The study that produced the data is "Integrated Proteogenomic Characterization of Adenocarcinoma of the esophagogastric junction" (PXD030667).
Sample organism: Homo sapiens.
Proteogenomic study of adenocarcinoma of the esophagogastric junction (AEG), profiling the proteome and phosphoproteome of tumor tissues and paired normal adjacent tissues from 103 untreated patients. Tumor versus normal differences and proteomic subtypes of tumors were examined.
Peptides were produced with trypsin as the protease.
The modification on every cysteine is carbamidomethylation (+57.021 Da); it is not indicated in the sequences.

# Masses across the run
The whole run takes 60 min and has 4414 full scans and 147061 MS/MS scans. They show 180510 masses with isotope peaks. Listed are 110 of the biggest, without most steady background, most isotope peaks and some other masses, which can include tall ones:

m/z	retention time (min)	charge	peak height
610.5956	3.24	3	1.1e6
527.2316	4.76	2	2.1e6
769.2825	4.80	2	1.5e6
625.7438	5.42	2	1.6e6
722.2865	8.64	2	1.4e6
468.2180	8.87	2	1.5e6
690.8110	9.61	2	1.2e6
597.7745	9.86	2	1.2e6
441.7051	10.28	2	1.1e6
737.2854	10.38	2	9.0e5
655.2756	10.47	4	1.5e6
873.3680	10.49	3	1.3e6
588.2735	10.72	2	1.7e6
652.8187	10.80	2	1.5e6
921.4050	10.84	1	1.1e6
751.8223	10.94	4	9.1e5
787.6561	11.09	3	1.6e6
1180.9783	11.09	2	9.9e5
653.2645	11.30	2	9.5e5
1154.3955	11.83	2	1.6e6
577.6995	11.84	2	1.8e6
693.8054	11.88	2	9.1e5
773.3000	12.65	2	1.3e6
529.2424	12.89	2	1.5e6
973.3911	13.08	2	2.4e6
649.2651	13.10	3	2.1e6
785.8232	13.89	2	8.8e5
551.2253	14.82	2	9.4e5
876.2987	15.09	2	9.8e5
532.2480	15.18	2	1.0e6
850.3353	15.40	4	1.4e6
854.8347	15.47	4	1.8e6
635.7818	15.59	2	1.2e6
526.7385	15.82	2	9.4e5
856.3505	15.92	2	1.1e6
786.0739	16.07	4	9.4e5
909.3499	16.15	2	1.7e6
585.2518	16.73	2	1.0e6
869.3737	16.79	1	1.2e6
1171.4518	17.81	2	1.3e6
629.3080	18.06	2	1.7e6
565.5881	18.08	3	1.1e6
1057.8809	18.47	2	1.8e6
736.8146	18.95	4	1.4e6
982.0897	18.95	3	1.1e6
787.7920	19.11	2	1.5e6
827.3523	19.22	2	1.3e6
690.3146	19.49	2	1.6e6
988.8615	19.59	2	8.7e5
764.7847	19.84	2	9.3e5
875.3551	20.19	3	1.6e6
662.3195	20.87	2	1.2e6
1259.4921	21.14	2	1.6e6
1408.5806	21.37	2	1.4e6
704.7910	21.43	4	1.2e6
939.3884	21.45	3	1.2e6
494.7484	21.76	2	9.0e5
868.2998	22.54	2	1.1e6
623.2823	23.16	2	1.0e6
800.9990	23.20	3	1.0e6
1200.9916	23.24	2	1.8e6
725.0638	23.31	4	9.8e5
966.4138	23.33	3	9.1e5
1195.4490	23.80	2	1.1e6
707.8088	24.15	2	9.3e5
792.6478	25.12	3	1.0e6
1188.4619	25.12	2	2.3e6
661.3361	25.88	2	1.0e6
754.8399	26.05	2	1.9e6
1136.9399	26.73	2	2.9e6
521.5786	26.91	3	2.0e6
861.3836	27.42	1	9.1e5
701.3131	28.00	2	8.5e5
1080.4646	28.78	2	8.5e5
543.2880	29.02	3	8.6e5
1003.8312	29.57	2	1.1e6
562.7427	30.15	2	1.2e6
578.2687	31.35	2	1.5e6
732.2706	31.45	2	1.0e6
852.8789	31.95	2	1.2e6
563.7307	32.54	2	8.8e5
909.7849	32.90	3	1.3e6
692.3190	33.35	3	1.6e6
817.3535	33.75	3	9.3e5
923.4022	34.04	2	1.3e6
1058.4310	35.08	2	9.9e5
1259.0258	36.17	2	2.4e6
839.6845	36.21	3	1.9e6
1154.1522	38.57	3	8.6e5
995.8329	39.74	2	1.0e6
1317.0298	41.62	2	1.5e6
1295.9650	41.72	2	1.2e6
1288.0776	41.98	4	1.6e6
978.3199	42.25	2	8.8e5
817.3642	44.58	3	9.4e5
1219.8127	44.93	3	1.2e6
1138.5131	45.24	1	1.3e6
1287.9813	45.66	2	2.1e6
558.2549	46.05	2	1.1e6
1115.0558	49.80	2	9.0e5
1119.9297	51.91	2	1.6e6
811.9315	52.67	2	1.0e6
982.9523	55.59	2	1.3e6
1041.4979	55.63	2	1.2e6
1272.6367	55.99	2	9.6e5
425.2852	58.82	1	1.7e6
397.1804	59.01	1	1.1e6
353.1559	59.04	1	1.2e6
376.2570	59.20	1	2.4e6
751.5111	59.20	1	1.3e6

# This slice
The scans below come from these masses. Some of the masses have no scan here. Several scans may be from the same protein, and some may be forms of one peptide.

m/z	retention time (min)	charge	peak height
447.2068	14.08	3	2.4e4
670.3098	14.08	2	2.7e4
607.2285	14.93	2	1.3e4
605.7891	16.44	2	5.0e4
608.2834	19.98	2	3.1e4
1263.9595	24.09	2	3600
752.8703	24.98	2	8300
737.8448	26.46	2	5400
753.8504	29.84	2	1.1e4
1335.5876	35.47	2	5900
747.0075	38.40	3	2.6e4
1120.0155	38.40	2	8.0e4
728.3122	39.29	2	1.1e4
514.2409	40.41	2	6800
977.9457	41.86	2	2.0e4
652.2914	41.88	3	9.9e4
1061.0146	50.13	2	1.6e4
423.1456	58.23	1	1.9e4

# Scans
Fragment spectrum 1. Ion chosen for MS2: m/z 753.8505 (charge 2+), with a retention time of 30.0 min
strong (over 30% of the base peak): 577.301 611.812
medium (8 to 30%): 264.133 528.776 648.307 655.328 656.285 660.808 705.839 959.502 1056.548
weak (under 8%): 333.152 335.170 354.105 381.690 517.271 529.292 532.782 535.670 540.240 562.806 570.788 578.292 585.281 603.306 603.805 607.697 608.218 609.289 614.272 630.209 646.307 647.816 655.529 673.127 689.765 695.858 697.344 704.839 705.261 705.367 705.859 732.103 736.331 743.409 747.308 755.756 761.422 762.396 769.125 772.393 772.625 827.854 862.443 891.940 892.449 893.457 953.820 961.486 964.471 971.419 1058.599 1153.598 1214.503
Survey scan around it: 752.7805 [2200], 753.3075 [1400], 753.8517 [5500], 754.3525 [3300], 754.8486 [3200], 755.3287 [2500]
Assigned peaks:
517.271	y4
648.307	y5 +M
862.443	y7 +TI
959.502	y8 +P
1056.548	y9 +P
528.776	y9^2+
1153.598	y10 +P
577.301	y10^2+
660.808	y11^2+ +S[+79.9663]
354.105	b3 +VSS[+79.9663]
611.812	y11-H3PO4^2+
655.328	y12-H3PO4^2+
761.422	b8-H3PO4
892.449	b9-H3PO4
Best candidate: VSS[+79.9663]PPPTIMQQNK (confidence 98%)
Protein: Tensin-1 (TNS1, Q9HBL0)

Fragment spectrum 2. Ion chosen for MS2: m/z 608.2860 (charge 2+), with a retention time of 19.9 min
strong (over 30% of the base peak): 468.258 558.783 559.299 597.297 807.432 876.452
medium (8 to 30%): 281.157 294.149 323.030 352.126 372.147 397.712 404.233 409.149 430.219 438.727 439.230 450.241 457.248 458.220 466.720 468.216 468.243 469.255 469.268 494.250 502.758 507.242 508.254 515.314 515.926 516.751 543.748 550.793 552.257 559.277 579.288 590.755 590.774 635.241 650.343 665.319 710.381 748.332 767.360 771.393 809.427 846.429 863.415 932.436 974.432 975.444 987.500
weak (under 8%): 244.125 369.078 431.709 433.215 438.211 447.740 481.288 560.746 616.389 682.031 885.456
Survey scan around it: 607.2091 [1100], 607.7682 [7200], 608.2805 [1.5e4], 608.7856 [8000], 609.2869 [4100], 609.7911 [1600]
Assigned peaks:
468.258	y4
597.297	y5 +E
710.381	y6 +L
807.432	y7 +P
974.432	y8 +S[+79.9663]
409.149	b3 +LQS[+79.9663]
748.332	b6 +PLE
450.241	y4-H2O
579.288	y5-H2O
876.452	y8-H3PO4
438.727	y8-H3PO4^2+
502.758	y9-H3PO4^2+
650.343	b6-H3PO4
559.299	precursor-H3PO4^2+
Best candidate: LQS[+79.9663]PLEPHSK (confidence 99%)
Protein: Ral guanine nucleotide dissociation stimulator-like 2 (RGL2, O15211)

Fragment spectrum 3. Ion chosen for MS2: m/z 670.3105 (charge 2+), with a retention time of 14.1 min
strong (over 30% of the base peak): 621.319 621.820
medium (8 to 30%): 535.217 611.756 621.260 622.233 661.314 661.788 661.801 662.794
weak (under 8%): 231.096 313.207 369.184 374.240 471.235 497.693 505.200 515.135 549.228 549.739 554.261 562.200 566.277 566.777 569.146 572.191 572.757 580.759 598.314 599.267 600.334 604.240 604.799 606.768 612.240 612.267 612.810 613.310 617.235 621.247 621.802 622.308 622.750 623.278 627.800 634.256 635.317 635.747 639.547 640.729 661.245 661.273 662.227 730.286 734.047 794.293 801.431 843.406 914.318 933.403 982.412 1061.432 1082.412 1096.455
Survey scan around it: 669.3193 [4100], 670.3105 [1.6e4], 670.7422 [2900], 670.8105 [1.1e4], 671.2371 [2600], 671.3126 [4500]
Assigned peaks:
313.207	b2 +RR
982.412	b7
1096.455	b8 +N
505.200	y8-H2O^2+
369.184	b6-H3PO4^2+
621.319	precursor-H3PO4^2+
661.314	precursor-H2O^2+
661.801	precursor-NH3^2+
621.820	precursor-H3PO4^2+ 13C
Best candidate: RRS[+79.9663]PEEFNPK (confidence 90%)
Protein: TBC1 domain family member 9 (TBC1D9, Q6ZT07)

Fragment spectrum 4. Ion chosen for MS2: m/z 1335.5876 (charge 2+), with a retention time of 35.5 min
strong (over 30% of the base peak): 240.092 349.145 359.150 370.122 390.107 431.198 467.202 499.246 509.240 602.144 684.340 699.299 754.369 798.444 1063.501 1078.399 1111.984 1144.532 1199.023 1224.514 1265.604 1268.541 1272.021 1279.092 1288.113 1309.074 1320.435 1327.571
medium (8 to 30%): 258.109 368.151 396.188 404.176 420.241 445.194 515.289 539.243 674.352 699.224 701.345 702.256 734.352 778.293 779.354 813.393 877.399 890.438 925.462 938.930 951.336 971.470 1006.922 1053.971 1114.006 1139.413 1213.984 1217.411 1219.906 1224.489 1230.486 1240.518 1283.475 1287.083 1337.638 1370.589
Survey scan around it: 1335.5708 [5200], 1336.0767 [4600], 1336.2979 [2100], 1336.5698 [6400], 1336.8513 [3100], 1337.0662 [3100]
Assigned peaks:
734.352	y8
1144.532	y12
1111.984	y24^2+
701.345	b8
258.109	b3-H2O
Best candidate: SSTATPGVTSGPSASGT[+79.9663]PPSEGGGGSFPR (confidence 30%); or SSTATPGVTSGPSAS[+79.9663]GTPPSEGGGGSFPR (confidence 15%)
Same sequence; the site is what is uncertain.
Protein: Ral guanine nucleotide dissociation stimulator-like 2 (RGL2, O15211), if the peptide is right

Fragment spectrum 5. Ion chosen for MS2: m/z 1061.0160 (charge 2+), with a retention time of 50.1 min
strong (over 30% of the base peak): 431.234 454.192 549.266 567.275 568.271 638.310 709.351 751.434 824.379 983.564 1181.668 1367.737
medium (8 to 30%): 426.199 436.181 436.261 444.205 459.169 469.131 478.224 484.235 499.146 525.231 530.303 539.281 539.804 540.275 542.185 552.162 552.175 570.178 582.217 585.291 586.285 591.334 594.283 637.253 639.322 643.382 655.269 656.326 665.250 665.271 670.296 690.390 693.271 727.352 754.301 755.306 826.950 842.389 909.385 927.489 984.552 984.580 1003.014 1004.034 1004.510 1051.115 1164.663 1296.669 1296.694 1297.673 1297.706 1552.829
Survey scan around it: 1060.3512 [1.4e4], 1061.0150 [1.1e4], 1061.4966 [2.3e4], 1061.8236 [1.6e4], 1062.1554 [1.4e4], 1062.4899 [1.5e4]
Assigned peaks:
431.234	y3 +HFK
530.303	y4 +V
643.382	y5 +I
983.564	y9
1181.668	y11 +PT
591.334	y11^2+
1296.694	y12 +D
1367.737	y13 +A
826.950	y16^2+ +TLA
469.131	b4
570.178	b5 +T
754.301	b7 +LA
1164.663	y11-NH3
552.175	b5-H2O
585.291	b6-H3PO4
665.250	b6-H2O
656.326	b7-H3PO4
727.352	b8-H3PO4
842.389	b9-H3PO4
542.185	a5
539.281	int PTPAAT
1297.706	y12 13C
Best candidate: ATS[+79.9663]ETLAADPTPAATIVHFK (confidence 50%); or AT[+79.9663]SETLAADPTPAATIVHFK (confidence 45%)
Same sequence; the site is what is uncertain.
Protein: Tensin-1 (TNS1, Q9HBL0)

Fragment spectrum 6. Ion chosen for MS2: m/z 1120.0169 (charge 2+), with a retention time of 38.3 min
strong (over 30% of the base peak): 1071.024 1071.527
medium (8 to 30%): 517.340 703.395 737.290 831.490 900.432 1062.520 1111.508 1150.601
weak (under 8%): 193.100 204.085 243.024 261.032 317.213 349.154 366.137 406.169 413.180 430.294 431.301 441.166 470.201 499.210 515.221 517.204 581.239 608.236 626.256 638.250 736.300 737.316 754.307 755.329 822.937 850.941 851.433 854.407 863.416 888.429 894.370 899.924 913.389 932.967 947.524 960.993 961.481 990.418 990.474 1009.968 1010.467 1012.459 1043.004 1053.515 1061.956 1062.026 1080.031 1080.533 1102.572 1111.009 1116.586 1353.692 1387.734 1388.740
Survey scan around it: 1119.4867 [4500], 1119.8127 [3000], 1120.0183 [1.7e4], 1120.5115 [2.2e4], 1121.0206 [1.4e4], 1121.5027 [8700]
Assigned peaks:
317.213	y3 +GIK
430.294	y4 +L
517.340	y5 +S
703.395	y7 +GE
831.490	y8 +K
899.924	y18^2+
1009.968	y20^2+ +GY
441.166	b4
626.256	b6 +GQ
754.307	b8 +GA
990.418	b20^2+
1116.586	y11-H3PO4
1387.734	y14-H3PO4
850.941	y18-H3PO4^2+
960.993	y20-H3PO4^2+
608.236	b6-H2O
736.300	b8-H2O
737.290	b8-NH3
894.370	b10-H2O
193.100	a2
413.180	a4
1071.024	precursor-H3PO4^2+
1111.009	precursor-H2O^2+
1111.508	precursor-NH3^2+
406.169	int GYGQ
900.432	y18^2+ 13C
1010.467	y20^2+ 13C
1071.527	precursor-H3PO4^2+ 13C
1388.740	y14-H3PO4 13C
Best candidate: GYGYGQGAGTLS[+79.9663]TDKGESLGIK (confidence 65%); or GYGYGQGAGTLST[+79.9663]DKGESLGIK (confidence 20%); or GYGYGQGAGT[+79.9663]LSTDKGESLGIK (confidence 15%)
Same sequence; the site is what is uncertain.
Protein: Cysteine and glycine-rich protein 1 (CSRP1, P21291)

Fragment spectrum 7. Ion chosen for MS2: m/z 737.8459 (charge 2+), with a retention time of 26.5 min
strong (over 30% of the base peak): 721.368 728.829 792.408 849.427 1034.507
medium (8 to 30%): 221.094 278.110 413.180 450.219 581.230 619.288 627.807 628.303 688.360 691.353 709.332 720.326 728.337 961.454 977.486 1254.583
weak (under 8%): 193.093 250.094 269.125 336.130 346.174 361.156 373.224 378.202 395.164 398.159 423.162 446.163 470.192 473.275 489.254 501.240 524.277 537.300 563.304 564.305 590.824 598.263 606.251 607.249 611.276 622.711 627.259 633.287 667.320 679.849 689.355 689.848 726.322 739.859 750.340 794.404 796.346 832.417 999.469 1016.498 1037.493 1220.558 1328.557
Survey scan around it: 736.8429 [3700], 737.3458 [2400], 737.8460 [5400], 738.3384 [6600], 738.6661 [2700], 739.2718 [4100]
Assigned peaks:
450.219	y4
563.304	y5 +L
721.368	y7 +GT
792.408	y8 +A
849.427	y9 +G
977.486	y10 +Q
489.254	y10^2+
1034.507	y11 +G
1254.583	y13 +GY
627.807	y13^2+
709.332	y14^2+ +Y
221.094	b2 +GY
278.110	b3 +G
1328.557	b14
832.417	y9-NH3
1016.498	y11-H2O
619.288	y13-NH3^2+
423.162	b4-H2O
728.829	precursor-H2O^2+
628.303	y13^2+ 13C
Best candidate: GYGYGQGAGTLSTDK (confidence 99%)
Protein: Cysteine and glycine-rich protein 1 (CSRP1, P21291)

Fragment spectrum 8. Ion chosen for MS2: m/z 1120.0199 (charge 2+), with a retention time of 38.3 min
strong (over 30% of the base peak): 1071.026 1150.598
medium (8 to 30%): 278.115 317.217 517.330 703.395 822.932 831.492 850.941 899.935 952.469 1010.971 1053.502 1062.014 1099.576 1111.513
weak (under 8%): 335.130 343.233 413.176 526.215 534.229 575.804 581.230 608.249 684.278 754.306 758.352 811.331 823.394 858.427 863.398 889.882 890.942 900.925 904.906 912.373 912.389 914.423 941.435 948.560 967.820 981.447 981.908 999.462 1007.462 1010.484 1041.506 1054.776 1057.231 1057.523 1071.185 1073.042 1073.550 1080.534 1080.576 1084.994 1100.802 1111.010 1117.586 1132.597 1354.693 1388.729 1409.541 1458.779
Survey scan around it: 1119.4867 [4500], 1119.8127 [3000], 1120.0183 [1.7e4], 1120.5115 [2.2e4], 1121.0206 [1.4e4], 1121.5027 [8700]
Assigned peaks:
317.217	y3 +GIK
517.330	y5 +SL
703.395	y7 +GE
831.492	y8 +K
899.935	y18^2+
981.447	y19^2+ +Y
278.115	b3 +GYG
754.306	b8
811.331	b9 +G
912.389	b10 +T
1458.779	y15-H3PO4
850.941	y18-H3PO4^2+
890.942	y18-H2O^2+
608.249	b6-H2O
1007.462	b11-H2O
941.435	b20-H3PO4^2+
981.908	b20-NH3^2+
1071.026	precursor-H3PO4^2+
1111.010	precursor-H2O^2+
1111.513	precursor-NH3^2+
Best candidate: GYGYGQGAGTLS[+79.9663]TDKGESLGIK (confidence 60%); or GYGYGQGAGTLST[+79.9663]DKGESLGIK (confidence 35%)
Same sequence; the site is what is uncertain.
Protein: Cysteine and glycine-rich protein 1 (CSRP1, P21291)

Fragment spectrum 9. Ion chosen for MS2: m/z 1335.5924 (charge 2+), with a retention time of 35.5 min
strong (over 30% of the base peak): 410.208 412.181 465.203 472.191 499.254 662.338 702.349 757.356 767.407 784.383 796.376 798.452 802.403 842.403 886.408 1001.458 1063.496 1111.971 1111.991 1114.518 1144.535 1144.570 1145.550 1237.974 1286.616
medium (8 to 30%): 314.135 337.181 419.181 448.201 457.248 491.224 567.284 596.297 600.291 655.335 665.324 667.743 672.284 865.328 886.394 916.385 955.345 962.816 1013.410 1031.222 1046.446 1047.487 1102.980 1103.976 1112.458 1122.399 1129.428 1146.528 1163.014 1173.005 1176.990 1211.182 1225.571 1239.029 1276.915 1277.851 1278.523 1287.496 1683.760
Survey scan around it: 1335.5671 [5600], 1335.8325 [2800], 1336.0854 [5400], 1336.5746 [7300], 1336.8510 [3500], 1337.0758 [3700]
Assigned peaks:
1047.487	y11
1144.535	y12 +P
1111.991	y24^2+
448.201	b5
802.403	b9
1683.760	y19-H3PO4
842.403	y19-H3PO4^2+
1102.980	y24-H2O^2+
784.383	b9-H2O
1286.616	precursor-H3PO4^2+
Best candidate: SSTATPGVTSGPSASGT[+79.9663]PPSEGGGGSFPR (confidence 30%); or SSTATPGVTSGPSAS[+79.9663]GTPPSEGGGGSFPR (confidence 20%); or SSTATPGVTSGPS[+79.9663]ASGTPPSEGGGGSFPR (confidence 5%)
Same sequence; the site is what is uncertain.
Protein: Ral guanine nucleotide dissociation stimulator-like 2 (RGL2, O15211), if the peptide is right

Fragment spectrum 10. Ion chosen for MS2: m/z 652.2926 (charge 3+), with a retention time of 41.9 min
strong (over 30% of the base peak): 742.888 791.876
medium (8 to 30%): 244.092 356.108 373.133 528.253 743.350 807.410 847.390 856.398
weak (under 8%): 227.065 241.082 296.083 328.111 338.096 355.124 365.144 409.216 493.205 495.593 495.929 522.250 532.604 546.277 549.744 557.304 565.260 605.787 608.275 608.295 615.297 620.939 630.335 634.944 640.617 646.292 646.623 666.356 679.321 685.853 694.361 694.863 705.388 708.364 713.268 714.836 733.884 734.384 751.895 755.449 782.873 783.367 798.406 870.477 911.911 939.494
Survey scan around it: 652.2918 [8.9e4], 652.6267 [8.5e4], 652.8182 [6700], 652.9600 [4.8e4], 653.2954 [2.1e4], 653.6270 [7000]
Assigned peaks:
409.216	y3 +SFR
546.277	y4 +H
713.268	y5 +S[+79.9663]
605.787	y9^2+
679.321	y10^2+ +F
714.836	y11^2+ +A
743.350	y12^2+ +G
791.876	y13^2+ +P
528.253	y13^3+
856.398	y14^2+ +E
244.092	b2 +DQ
373.133	b3 +E
615.297	y5-H3PO4
630.335	y10-H3PO4^2+
694.361	y12-H3PO4^2+
742.888	y13-H3PO4^2+
782.873	y13-H2O^2+
783.367	y13-NH3^2+
807.410	y14-H3PO4^2+
847.390	y14-H2O^2+
911.911	y15-NH3^2+
227.065	b2-NH3
355.124	b3-H2O
356.108	b3-NH3
646.292	precursor-H2O^3+
646.623	precursor-NH3^3+
694.863	y12-H3PO4^2+ 13C
Best candidate: DQEPGAFIIRDS[+79.9663]HSFR (confidence 98%)
Protein: Tensin-1 (TNS1, Q9HBL0)

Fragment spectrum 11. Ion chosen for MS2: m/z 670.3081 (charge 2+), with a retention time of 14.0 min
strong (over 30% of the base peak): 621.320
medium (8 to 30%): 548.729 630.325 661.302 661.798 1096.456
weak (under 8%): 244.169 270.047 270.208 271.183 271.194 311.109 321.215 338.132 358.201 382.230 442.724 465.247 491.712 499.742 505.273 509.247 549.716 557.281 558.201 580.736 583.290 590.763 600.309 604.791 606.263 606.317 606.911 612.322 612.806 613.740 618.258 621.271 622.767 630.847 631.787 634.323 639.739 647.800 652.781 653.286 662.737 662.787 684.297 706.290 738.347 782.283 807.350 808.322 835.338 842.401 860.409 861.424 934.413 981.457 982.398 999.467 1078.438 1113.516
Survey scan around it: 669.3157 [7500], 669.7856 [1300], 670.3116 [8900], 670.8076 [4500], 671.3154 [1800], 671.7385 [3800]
Assigned peaks:
244.169	y2 +PK
358.201	y3 +N
505.273	y4 +F
634.323	y5 +E
860.409	y7 +PE
706.290	b5
835.338	b6 +E
982.398	b7 +F
491.712	b7^2+
1096.456	b8 +N
548.729	b8^2+
842.401	y7-H2O
382.230	b3-H3PO4
442.724	b7-H3PO4^2+
1078.438	b8-H2O
499.742	b8-H3PO4^2+
807.350	a6
621.320	precursor-H3PO4^2+
661.302	precursor-H2O^2+
661.798	precursor-NH3^2+
Best candidate: RRS[+79.9663]PEEFNPK (confidence 99%)
Protein: TBC1 domain family member 9 (TBC1D9, Q6ZT07)

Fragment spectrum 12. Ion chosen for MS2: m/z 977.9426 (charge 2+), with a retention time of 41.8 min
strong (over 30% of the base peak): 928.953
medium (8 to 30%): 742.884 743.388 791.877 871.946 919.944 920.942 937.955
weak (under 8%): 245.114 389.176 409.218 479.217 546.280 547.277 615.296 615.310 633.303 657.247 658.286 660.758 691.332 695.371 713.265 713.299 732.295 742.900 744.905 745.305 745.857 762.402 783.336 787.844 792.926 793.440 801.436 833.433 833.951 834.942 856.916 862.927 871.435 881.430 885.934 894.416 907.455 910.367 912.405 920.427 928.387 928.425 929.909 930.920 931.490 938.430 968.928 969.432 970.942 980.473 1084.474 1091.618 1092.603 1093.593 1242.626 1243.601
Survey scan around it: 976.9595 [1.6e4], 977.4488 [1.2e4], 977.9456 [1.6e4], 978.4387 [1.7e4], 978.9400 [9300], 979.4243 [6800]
Same neutral mass as scan 10, in a different charge state and at about the same time. Recurring here: that scan's y3, y4, y5 and y13^2+.
Assigned peaks:
409.218	y3 +SFR
546.280	y4 +H
713.265	y5 +S[+79.9663]
791.877	y13^2+
920.427	y15^2+ +QE
745.305	b7
1242.626	b11
615.296	y5-H3PO4
742.884	y13-H3PO4^2+
871.435	y15-H3PO4^2+
928.953	precursor-H3PO4^2+
968.928	precursor-H2O^2+
969.432	precursor-NH3^2+
743.388	y13-H3PO4^2+ 13C
Best candidate: DQEPGAFIIRDS[+79.9663]HSFR (confidence 90%)
Protein: Tensin-1 (TNS1, Q9HBL0)

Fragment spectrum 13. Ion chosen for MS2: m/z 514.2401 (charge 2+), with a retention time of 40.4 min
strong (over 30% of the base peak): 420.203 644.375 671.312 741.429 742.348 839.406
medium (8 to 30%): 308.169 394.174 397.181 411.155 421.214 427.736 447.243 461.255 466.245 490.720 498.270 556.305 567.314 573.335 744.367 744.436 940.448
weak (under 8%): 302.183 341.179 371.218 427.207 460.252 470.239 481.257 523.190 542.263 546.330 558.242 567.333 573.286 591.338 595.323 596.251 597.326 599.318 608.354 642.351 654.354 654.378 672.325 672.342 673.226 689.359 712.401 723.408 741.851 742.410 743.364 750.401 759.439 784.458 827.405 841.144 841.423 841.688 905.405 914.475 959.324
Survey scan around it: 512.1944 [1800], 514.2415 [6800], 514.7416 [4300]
Assigned peaks:
671.312	y5
742.348	y6 +A
839.406	y7 +P
420.203	y7^2+
940.448	y8 +T
460.252	y4-H3PO4
573.335	y5-H3PO4
644.375	y6-H3PO4
741.429	y7-H3PO4
371.218	y7-H3PO4^2+
599.318	b6-H2O
Best candidate: STPALFS[+79.9663]PK (confidence 99%)
Protein: Apoptosis facilitator Bcl-2-like protein 14 (BCL2L14, Q9BZR8)

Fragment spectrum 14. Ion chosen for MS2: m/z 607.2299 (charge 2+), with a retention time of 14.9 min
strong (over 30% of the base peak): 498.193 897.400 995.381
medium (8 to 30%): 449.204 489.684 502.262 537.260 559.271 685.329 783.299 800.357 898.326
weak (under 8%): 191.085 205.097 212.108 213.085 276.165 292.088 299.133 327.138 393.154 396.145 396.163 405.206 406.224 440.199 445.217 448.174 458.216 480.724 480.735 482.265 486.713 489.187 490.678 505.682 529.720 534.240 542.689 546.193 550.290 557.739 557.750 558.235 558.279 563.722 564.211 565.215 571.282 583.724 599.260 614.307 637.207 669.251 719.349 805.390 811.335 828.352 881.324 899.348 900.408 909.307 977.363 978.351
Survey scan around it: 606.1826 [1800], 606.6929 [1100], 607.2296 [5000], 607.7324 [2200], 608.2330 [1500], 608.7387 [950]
Assigned peaks:
276.165	y2 +TR
405.206	y3 +E
502.262	y4 +P
669.251	y5 +S[+79.9663]
783.299	y6 +N
898.326	y7 +D
995.381	y8 +P
498.193	y8^2+
563.722	y9^2+ +M
571.282	y5-H3PO4
685.329	y6-H3PO4
800.357	y7-H3PO4
897.400	y8-H3PO4
977.363	y8-H2O
978.351	y8-NH3
449.204	y8-H3PO4^2+
489.187	y8-H2O^2+
489.684	y8-NH3^2+
191.085	a2
558.235	precursor-H3PO4^2+
213.085	int PD
Best candidate: SMPDNS[+79.9663]PETR (confidence 99%)
Protein: Tensin-1 (TNS1, Q9HBL0)

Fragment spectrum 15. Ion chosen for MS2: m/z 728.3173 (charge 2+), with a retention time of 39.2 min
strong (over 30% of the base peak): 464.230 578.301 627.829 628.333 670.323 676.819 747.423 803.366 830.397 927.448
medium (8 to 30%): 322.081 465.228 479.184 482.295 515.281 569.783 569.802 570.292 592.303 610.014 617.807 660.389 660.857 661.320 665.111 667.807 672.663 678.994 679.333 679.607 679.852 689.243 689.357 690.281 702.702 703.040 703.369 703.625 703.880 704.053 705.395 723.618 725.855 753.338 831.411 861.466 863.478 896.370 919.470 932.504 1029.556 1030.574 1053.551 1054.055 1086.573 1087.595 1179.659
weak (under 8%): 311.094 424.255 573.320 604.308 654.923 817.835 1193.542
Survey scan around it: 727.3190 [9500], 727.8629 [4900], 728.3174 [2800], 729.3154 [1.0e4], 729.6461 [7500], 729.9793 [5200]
Assigned peaks:
660.389	y6
747.423	y7 +S
861.466	y8 +N
932.504	y9 +A
1029.556	y10 +P
515.281	y10^2+
1086.573	y11 +G
578.301	y12-H3PO4^2+
679.333	precursor-H3PO4^2+
322.081	int S[+79.9663]GP
Best candidate: DSS[+79.9663]GPANSTADLLK (confidence 80%); or DS[+79.9663]SGPANSTADLLK (confidence 20%)
Same sequence; the site is what is uncertain.
Protein: Tensin-1 (TNS1, Q9HBL0)

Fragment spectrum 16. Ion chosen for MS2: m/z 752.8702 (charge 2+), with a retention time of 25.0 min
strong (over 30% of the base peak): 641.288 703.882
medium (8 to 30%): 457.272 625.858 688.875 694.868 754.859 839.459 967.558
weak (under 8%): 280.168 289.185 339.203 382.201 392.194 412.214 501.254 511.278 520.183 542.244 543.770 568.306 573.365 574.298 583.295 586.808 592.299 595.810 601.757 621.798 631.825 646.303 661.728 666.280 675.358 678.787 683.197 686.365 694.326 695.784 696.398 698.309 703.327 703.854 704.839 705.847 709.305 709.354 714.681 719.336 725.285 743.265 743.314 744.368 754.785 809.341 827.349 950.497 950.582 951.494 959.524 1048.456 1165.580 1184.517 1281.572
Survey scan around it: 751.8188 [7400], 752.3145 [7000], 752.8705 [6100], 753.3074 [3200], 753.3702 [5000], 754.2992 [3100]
Assigned peaks:
289.185	y3 +AAK
457.272	y5 +PA
839.459	y9
967.558	y10 +K
625.858	y13^2+ +PSV
709.354	y14^2+ +S[+79.9663]
666.280	b6
1048.456	b10
520.183	b5-H2O
568.306	b6-H3PO4
950.497	b10-H3PO4
703.882	precursor-H3PO4^2+
744.368	precursor-NH3^2+
951.494	b10-H3PO4 13C
Best candidate: SS[+79.9663]PSVKPAVDPAAAK (confidence 70%); or S[+79.9663]SPSVKPAVDPAAAK (confidence 20%)
Same sequence; the site is what is uncertain.
Protein: Anamorsin (CIAPIN1, Q6FI81)

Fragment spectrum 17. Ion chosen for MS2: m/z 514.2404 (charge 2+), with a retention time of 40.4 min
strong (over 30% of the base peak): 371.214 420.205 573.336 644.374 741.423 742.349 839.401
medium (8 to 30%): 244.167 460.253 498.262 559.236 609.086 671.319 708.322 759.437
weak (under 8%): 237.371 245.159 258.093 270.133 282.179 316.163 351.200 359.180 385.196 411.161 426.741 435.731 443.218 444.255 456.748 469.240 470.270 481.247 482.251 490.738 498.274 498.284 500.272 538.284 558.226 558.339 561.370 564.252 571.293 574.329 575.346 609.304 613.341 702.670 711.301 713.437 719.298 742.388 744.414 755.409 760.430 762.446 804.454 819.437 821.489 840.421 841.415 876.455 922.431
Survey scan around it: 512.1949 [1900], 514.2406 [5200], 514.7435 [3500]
The same precursor as scan 13 and at about the same time. The peaks in common include that scan's y5, y6, y7 and y7^2+.
Assigned peaks:
244.167	y2 +PK
411.161	y3 +S[+79.9663]
558.226	y4 +F
671.319	y5 +L
742.349	y6 +A
839.401	y7 +P
420.205	y7^2+
470.270	b5
460.253	y4-H3PO4
573.336	y5-H3PO4
644.374	y6-H3PO4
741.423	y7-H3PO4
371.214	y7-H3PO4^2+
922.431	y8-H2O
282.179	int PAL
Best candidate: STPALFS[+79.9663]PK (confidence 99%)
Protein: Apoptosis facilitator Bcl-2-like protein 14 (BCL2L14, Q9BZR8)

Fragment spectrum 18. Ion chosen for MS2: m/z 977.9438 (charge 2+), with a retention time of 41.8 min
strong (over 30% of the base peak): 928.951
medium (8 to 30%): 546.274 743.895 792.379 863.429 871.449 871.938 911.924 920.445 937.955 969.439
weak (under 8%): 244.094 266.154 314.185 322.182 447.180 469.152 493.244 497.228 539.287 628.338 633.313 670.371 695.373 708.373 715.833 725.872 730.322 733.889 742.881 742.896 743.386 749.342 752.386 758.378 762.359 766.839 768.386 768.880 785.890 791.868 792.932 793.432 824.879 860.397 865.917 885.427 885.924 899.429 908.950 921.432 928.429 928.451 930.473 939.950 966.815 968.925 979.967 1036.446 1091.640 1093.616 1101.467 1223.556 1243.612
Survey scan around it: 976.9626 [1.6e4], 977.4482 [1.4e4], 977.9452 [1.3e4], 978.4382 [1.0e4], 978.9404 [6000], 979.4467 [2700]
The same precursor as scan 12 and at about the same time. The peaks in common include that scan's y4, y13^2+ and y15^2+.
Assigned peaks:
322.182	y2 +FR
546.274	y4 +HS
791.868	y13^2+
920.445	y15^2+ +QE
244.094	b2 +DQ
730.322	y6-H3PO4
742.896	y13-H3PO4^2+
871.449	y15-H3PO4^2+
911.924	y15-NH3^2+
928.951	precursor-H3PO4^2+
968.925	precursor-H2O^2+
969.439	precursor-NH3^2+
Best candidate: DQEPGAFIIRDS[+79.9663]HSFR (confidence 85%); or DQEPGAFIIRDSHS[+79.9663]FR (confidence 5%)
Same sequence; the site is what is uncertain.
Protein: Tensin-1 (TNS1, Q9HBL0)

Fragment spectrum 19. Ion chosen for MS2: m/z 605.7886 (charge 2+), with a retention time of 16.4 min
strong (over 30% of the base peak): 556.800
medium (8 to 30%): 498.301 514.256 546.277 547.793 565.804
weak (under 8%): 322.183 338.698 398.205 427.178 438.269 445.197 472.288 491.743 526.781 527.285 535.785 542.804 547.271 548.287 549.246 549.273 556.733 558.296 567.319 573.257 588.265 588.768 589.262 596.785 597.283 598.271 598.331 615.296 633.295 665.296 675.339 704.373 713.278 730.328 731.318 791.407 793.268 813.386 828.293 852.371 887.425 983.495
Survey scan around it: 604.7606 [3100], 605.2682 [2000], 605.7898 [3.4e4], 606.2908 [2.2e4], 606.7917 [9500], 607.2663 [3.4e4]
Assigned peaks:
322.183	y2 +FR
546.277	y4 +HS
713.278	y5 +S[+79.9663]
828.293	y6 +D
549.246	y8^2+ +IR
498.301	b4
665.296	b5 +S[+79.9663]
445.197	b7^2+ +HS
615.296	y5-H3PO4
730.328	y6-H3PO4
567.319	b5-H3PO4
704.373	b6-H3PO4
791.407	b7-H3PO4
556.800	precursor-H3PO4^2+
596.785	precursor-H2O^2+
597.283	precursor-NH3^2+
Best candidate: IIRDS[+79.9663]HSFR (confidence 99%)
Protein: Tensin-1 (TNS1, Q9HBL0)

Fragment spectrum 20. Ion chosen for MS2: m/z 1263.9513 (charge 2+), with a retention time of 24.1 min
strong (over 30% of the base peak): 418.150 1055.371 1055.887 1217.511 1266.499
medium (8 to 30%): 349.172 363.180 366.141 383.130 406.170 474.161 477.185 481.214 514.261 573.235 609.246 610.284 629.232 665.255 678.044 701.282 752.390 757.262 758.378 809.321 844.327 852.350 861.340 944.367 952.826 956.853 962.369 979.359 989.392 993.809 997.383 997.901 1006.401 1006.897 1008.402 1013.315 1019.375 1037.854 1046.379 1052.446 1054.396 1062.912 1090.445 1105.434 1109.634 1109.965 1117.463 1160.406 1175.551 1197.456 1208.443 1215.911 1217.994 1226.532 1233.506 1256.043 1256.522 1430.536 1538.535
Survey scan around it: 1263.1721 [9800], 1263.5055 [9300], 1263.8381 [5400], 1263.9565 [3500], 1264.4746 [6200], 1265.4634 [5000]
Assigned peaks:
349.172	y3 +SDK
609.246	y5 +EM
852.350	y7 +EN
1054.396	y9 +SD
1055.371	y18^2+
418.150	b4
861.340	b8
1006.401	y18-H3PO4^2+
1046.379	y18-H2O^2+
1197.456	y21-H2O^2+
844.327	b8-NH3
573.235	int PSCVE
1006.897	y18-H3PO4^2+ 13C
Best candidate: DSSQPSCVEQSTS[+79.9663]SDENEMSDK (confidence 40%); or DSSQPSCVEQS[+79.9663]TSSDENEMSDK (confidence 30%); or DSSQPSCVEQST[+79.9663]SSDENEMSDK (confidence 15%)
Same sequence; the site is what is uncertain.
Protein: Tyrosine-protein phosphatase non-receptor type 13 (PTPN13, Q12923)

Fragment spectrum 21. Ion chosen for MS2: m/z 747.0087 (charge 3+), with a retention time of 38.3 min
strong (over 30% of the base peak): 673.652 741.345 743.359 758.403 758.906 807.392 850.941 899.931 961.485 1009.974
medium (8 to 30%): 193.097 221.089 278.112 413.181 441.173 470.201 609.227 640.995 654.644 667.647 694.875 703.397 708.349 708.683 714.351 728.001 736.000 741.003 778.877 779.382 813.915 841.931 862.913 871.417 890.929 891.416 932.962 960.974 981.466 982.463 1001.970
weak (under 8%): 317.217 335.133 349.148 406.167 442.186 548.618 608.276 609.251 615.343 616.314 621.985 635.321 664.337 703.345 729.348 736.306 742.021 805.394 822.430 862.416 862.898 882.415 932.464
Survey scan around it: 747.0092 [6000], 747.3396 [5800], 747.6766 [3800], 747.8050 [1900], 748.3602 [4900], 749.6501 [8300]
Compared with scan 7, this peptide measures about 764.33 Da heavier. The peaks in common include scan 7's b2 and b3. Moved by the same mass, divided by the ion's charge: scan 7's y10^2+ to 871.417 (y17^2+ here), y13^2+ to 1009.974 (y20^2+ here).
Assigned peaks:
317.217	y3 +GIK
703.397	y7
664.337	y12^2+
743.359	y14^2+ +GT
778.877	y15^2+ +A
807.392	y16^2+ +G
871.417	y17^2+ +Q
899.931	y18^2+ +G
981.466	y19^2+ +Y
654.644	y19^3+
1009.974	y20^2+ +G
673.652	y20^3+
728.001	y21^3+ +Y
221.089	b2 +GY
278.112	b3 +G
441.173	b4 +Y
615.343	y12-H3PO4^2+
758.403	y16-H3PO4^2+
822.430	y17-H3PO4^2+
862.416	y17-H2O^2+
862.913	y17-NH3^2+
850.941	y18-H3PO4^2+
890.929	y18-H2O^2+
891.416	y18-NH3^2+
932.464	y19-H3PO4^2+
960.974	y20-H3PO4^2+
609.227	b6-NH3
736.306	b8-H2O
193.097	a2
413.181	a4
714.351	precursor-H3PO4^3+
741.003	precursor-H2O^3+
741.345	precursor-NH3^3+
349.148	int YGQ
406.167	int GYGQ
758.906	y16-H3PO4^2+ 13C
779.382	y15^2+ 13C
932.962	y19-H3PO4^2+ 13C
Best candidate: GYGYGQGAGTLS[+79.9663]TDKGESLGIK (confidence 65%); or GYGYGQGAGTLST[+79.9663]DKGESLGIK (confidence 20%); or GYGYGQGAGT[+79.9663]LSTDKGESLGIK (confidence 5%)
Same sequence; the site is what is uncertain.
Protein: Cysteine and glycine-rich protein 1 (CSRP1, P21291)

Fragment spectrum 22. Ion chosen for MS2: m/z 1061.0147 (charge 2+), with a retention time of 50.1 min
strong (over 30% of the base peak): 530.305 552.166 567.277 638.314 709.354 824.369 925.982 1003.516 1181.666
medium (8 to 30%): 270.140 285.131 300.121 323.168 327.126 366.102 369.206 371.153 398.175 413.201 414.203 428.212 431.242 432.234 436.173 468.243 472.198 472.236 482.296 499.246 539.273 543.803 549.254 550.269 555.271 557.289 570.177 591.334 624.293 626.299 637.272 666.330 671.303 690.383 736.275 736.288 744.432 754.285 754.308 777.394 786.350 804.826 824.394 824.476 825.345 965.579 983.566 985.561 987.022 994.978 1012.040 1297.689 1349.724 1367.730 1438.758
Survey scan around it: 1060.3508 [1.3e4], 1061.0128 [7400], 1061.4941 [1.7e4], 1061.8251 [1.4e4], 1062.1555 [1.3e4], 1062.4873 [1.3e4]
Assigned peaks:
431.242	y3 +HFK
530.305	y4 +V
744.432	y6 +TI
983.566	y9 +PAA
1181.666	y11 +PT
591.334	y11^2+
1367.730	y13 +AD
1438.758	y14 +A
570.177	b5
754.308	b7 +LA
825.345	b8 +A
1349.724	y13-H2O
925.982	y18-H3PO4^2+
371.153	b4-H2O
472.198	b5-H3PO4
552.166	b5-H2O
736.288	b7-H2O
1012.040	precursor-H3PO4^2+
Best candidate: ATSET[+79.9663]LAADPTPAATIVHFK (confidence 45%); or ATS[+79.9663]ETLAADPTPAATIVHFK (confidence 45%)
Same sequence; the site is what is uncertain.
Protein: Tensin-1 (TNS1, Q9HBL0)

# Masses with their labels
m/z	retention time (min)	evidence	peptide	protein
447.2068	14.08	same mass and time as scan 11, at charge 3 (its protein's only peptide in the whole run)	RRS[+79.9663]PEEFNPK	TBC1D9 (rests on one peptide)
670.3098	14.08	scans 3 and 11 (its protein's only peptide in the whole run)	RRS[+79.9663]PEEFNPK	TBC1D9 (rests on one peptide)
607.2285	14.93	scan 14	SMPDNS[+79.9663]PETR	TNS1
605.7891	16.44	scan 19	IIRDS[+79.9663]HSFR	TNS1
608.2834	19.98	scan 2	LQS[+79.9663]PLEPHSK	RGL2
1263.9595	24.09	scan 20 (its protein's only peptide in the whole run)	DSSQPSCVEQSTS[+79.9663]SDENEMSDK (site uncertain)	PTPN13 (rests on one peptide)
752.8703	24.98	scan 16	SS[+79.9663]PSVKPAVDPAAAK (site uncertain)	CIAPIN1
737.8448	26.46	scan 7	GYGYGQGAGTLSTDK	CSRP1
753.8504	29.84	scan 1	VSS[+79.9663]PPPTIMQQNK	TNS1
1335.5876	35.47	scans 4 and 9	SSTATPGVTSGPSASGT[+79.9663]PPSEGGGGSFPR (only a guess)	RGL2, if the peptide is right
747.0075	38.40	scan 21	GYGYGQGAGTLS[+79.9663]TDKGESLGIK (site uncertain)	CSRP1
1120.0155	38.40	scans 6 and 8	GYGYGQGAGTLS[+79.9663]TDKGESLGIK (site uncertain)	CSRP1
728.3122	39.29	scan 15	DSS[+79.9663]GPANSTADLLK (site uncertain)	TNS1
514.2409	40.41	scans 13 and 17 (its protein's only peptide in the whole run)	STPALFS[+79.9663]PK	BCL2L14 (rests on one peptide)
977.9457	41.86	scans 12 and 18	DQEPGAFIIRDS[+79.9663]HSFR	TNS1
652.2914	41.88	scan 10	DQEPGAFIIRDS[+79.9663]HSFR	TNS1
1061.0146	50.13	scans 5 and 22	ATS[+79.9663]ETLAADPTPAATIVHFK (site uncertain)	TNS1
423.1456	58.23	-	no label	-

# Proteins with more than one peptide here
- Scans 1, 5, 10, 12, 14, 15, 18, 19 and 22: 6 peptides of Tensin-1 (TNS1, Q9HBL0). These scans cover residues 1545-1554, 1583-1598, 1607-1619, 1685-1698 and 1725-1744 of its 1839 residues.
- Scans 6, 7, 8 and 21: 2 peptides of Cysteine and glycine-rich protein 1 (CSRP1, P21291). These scans cover residues 70-91 of its 193 residues.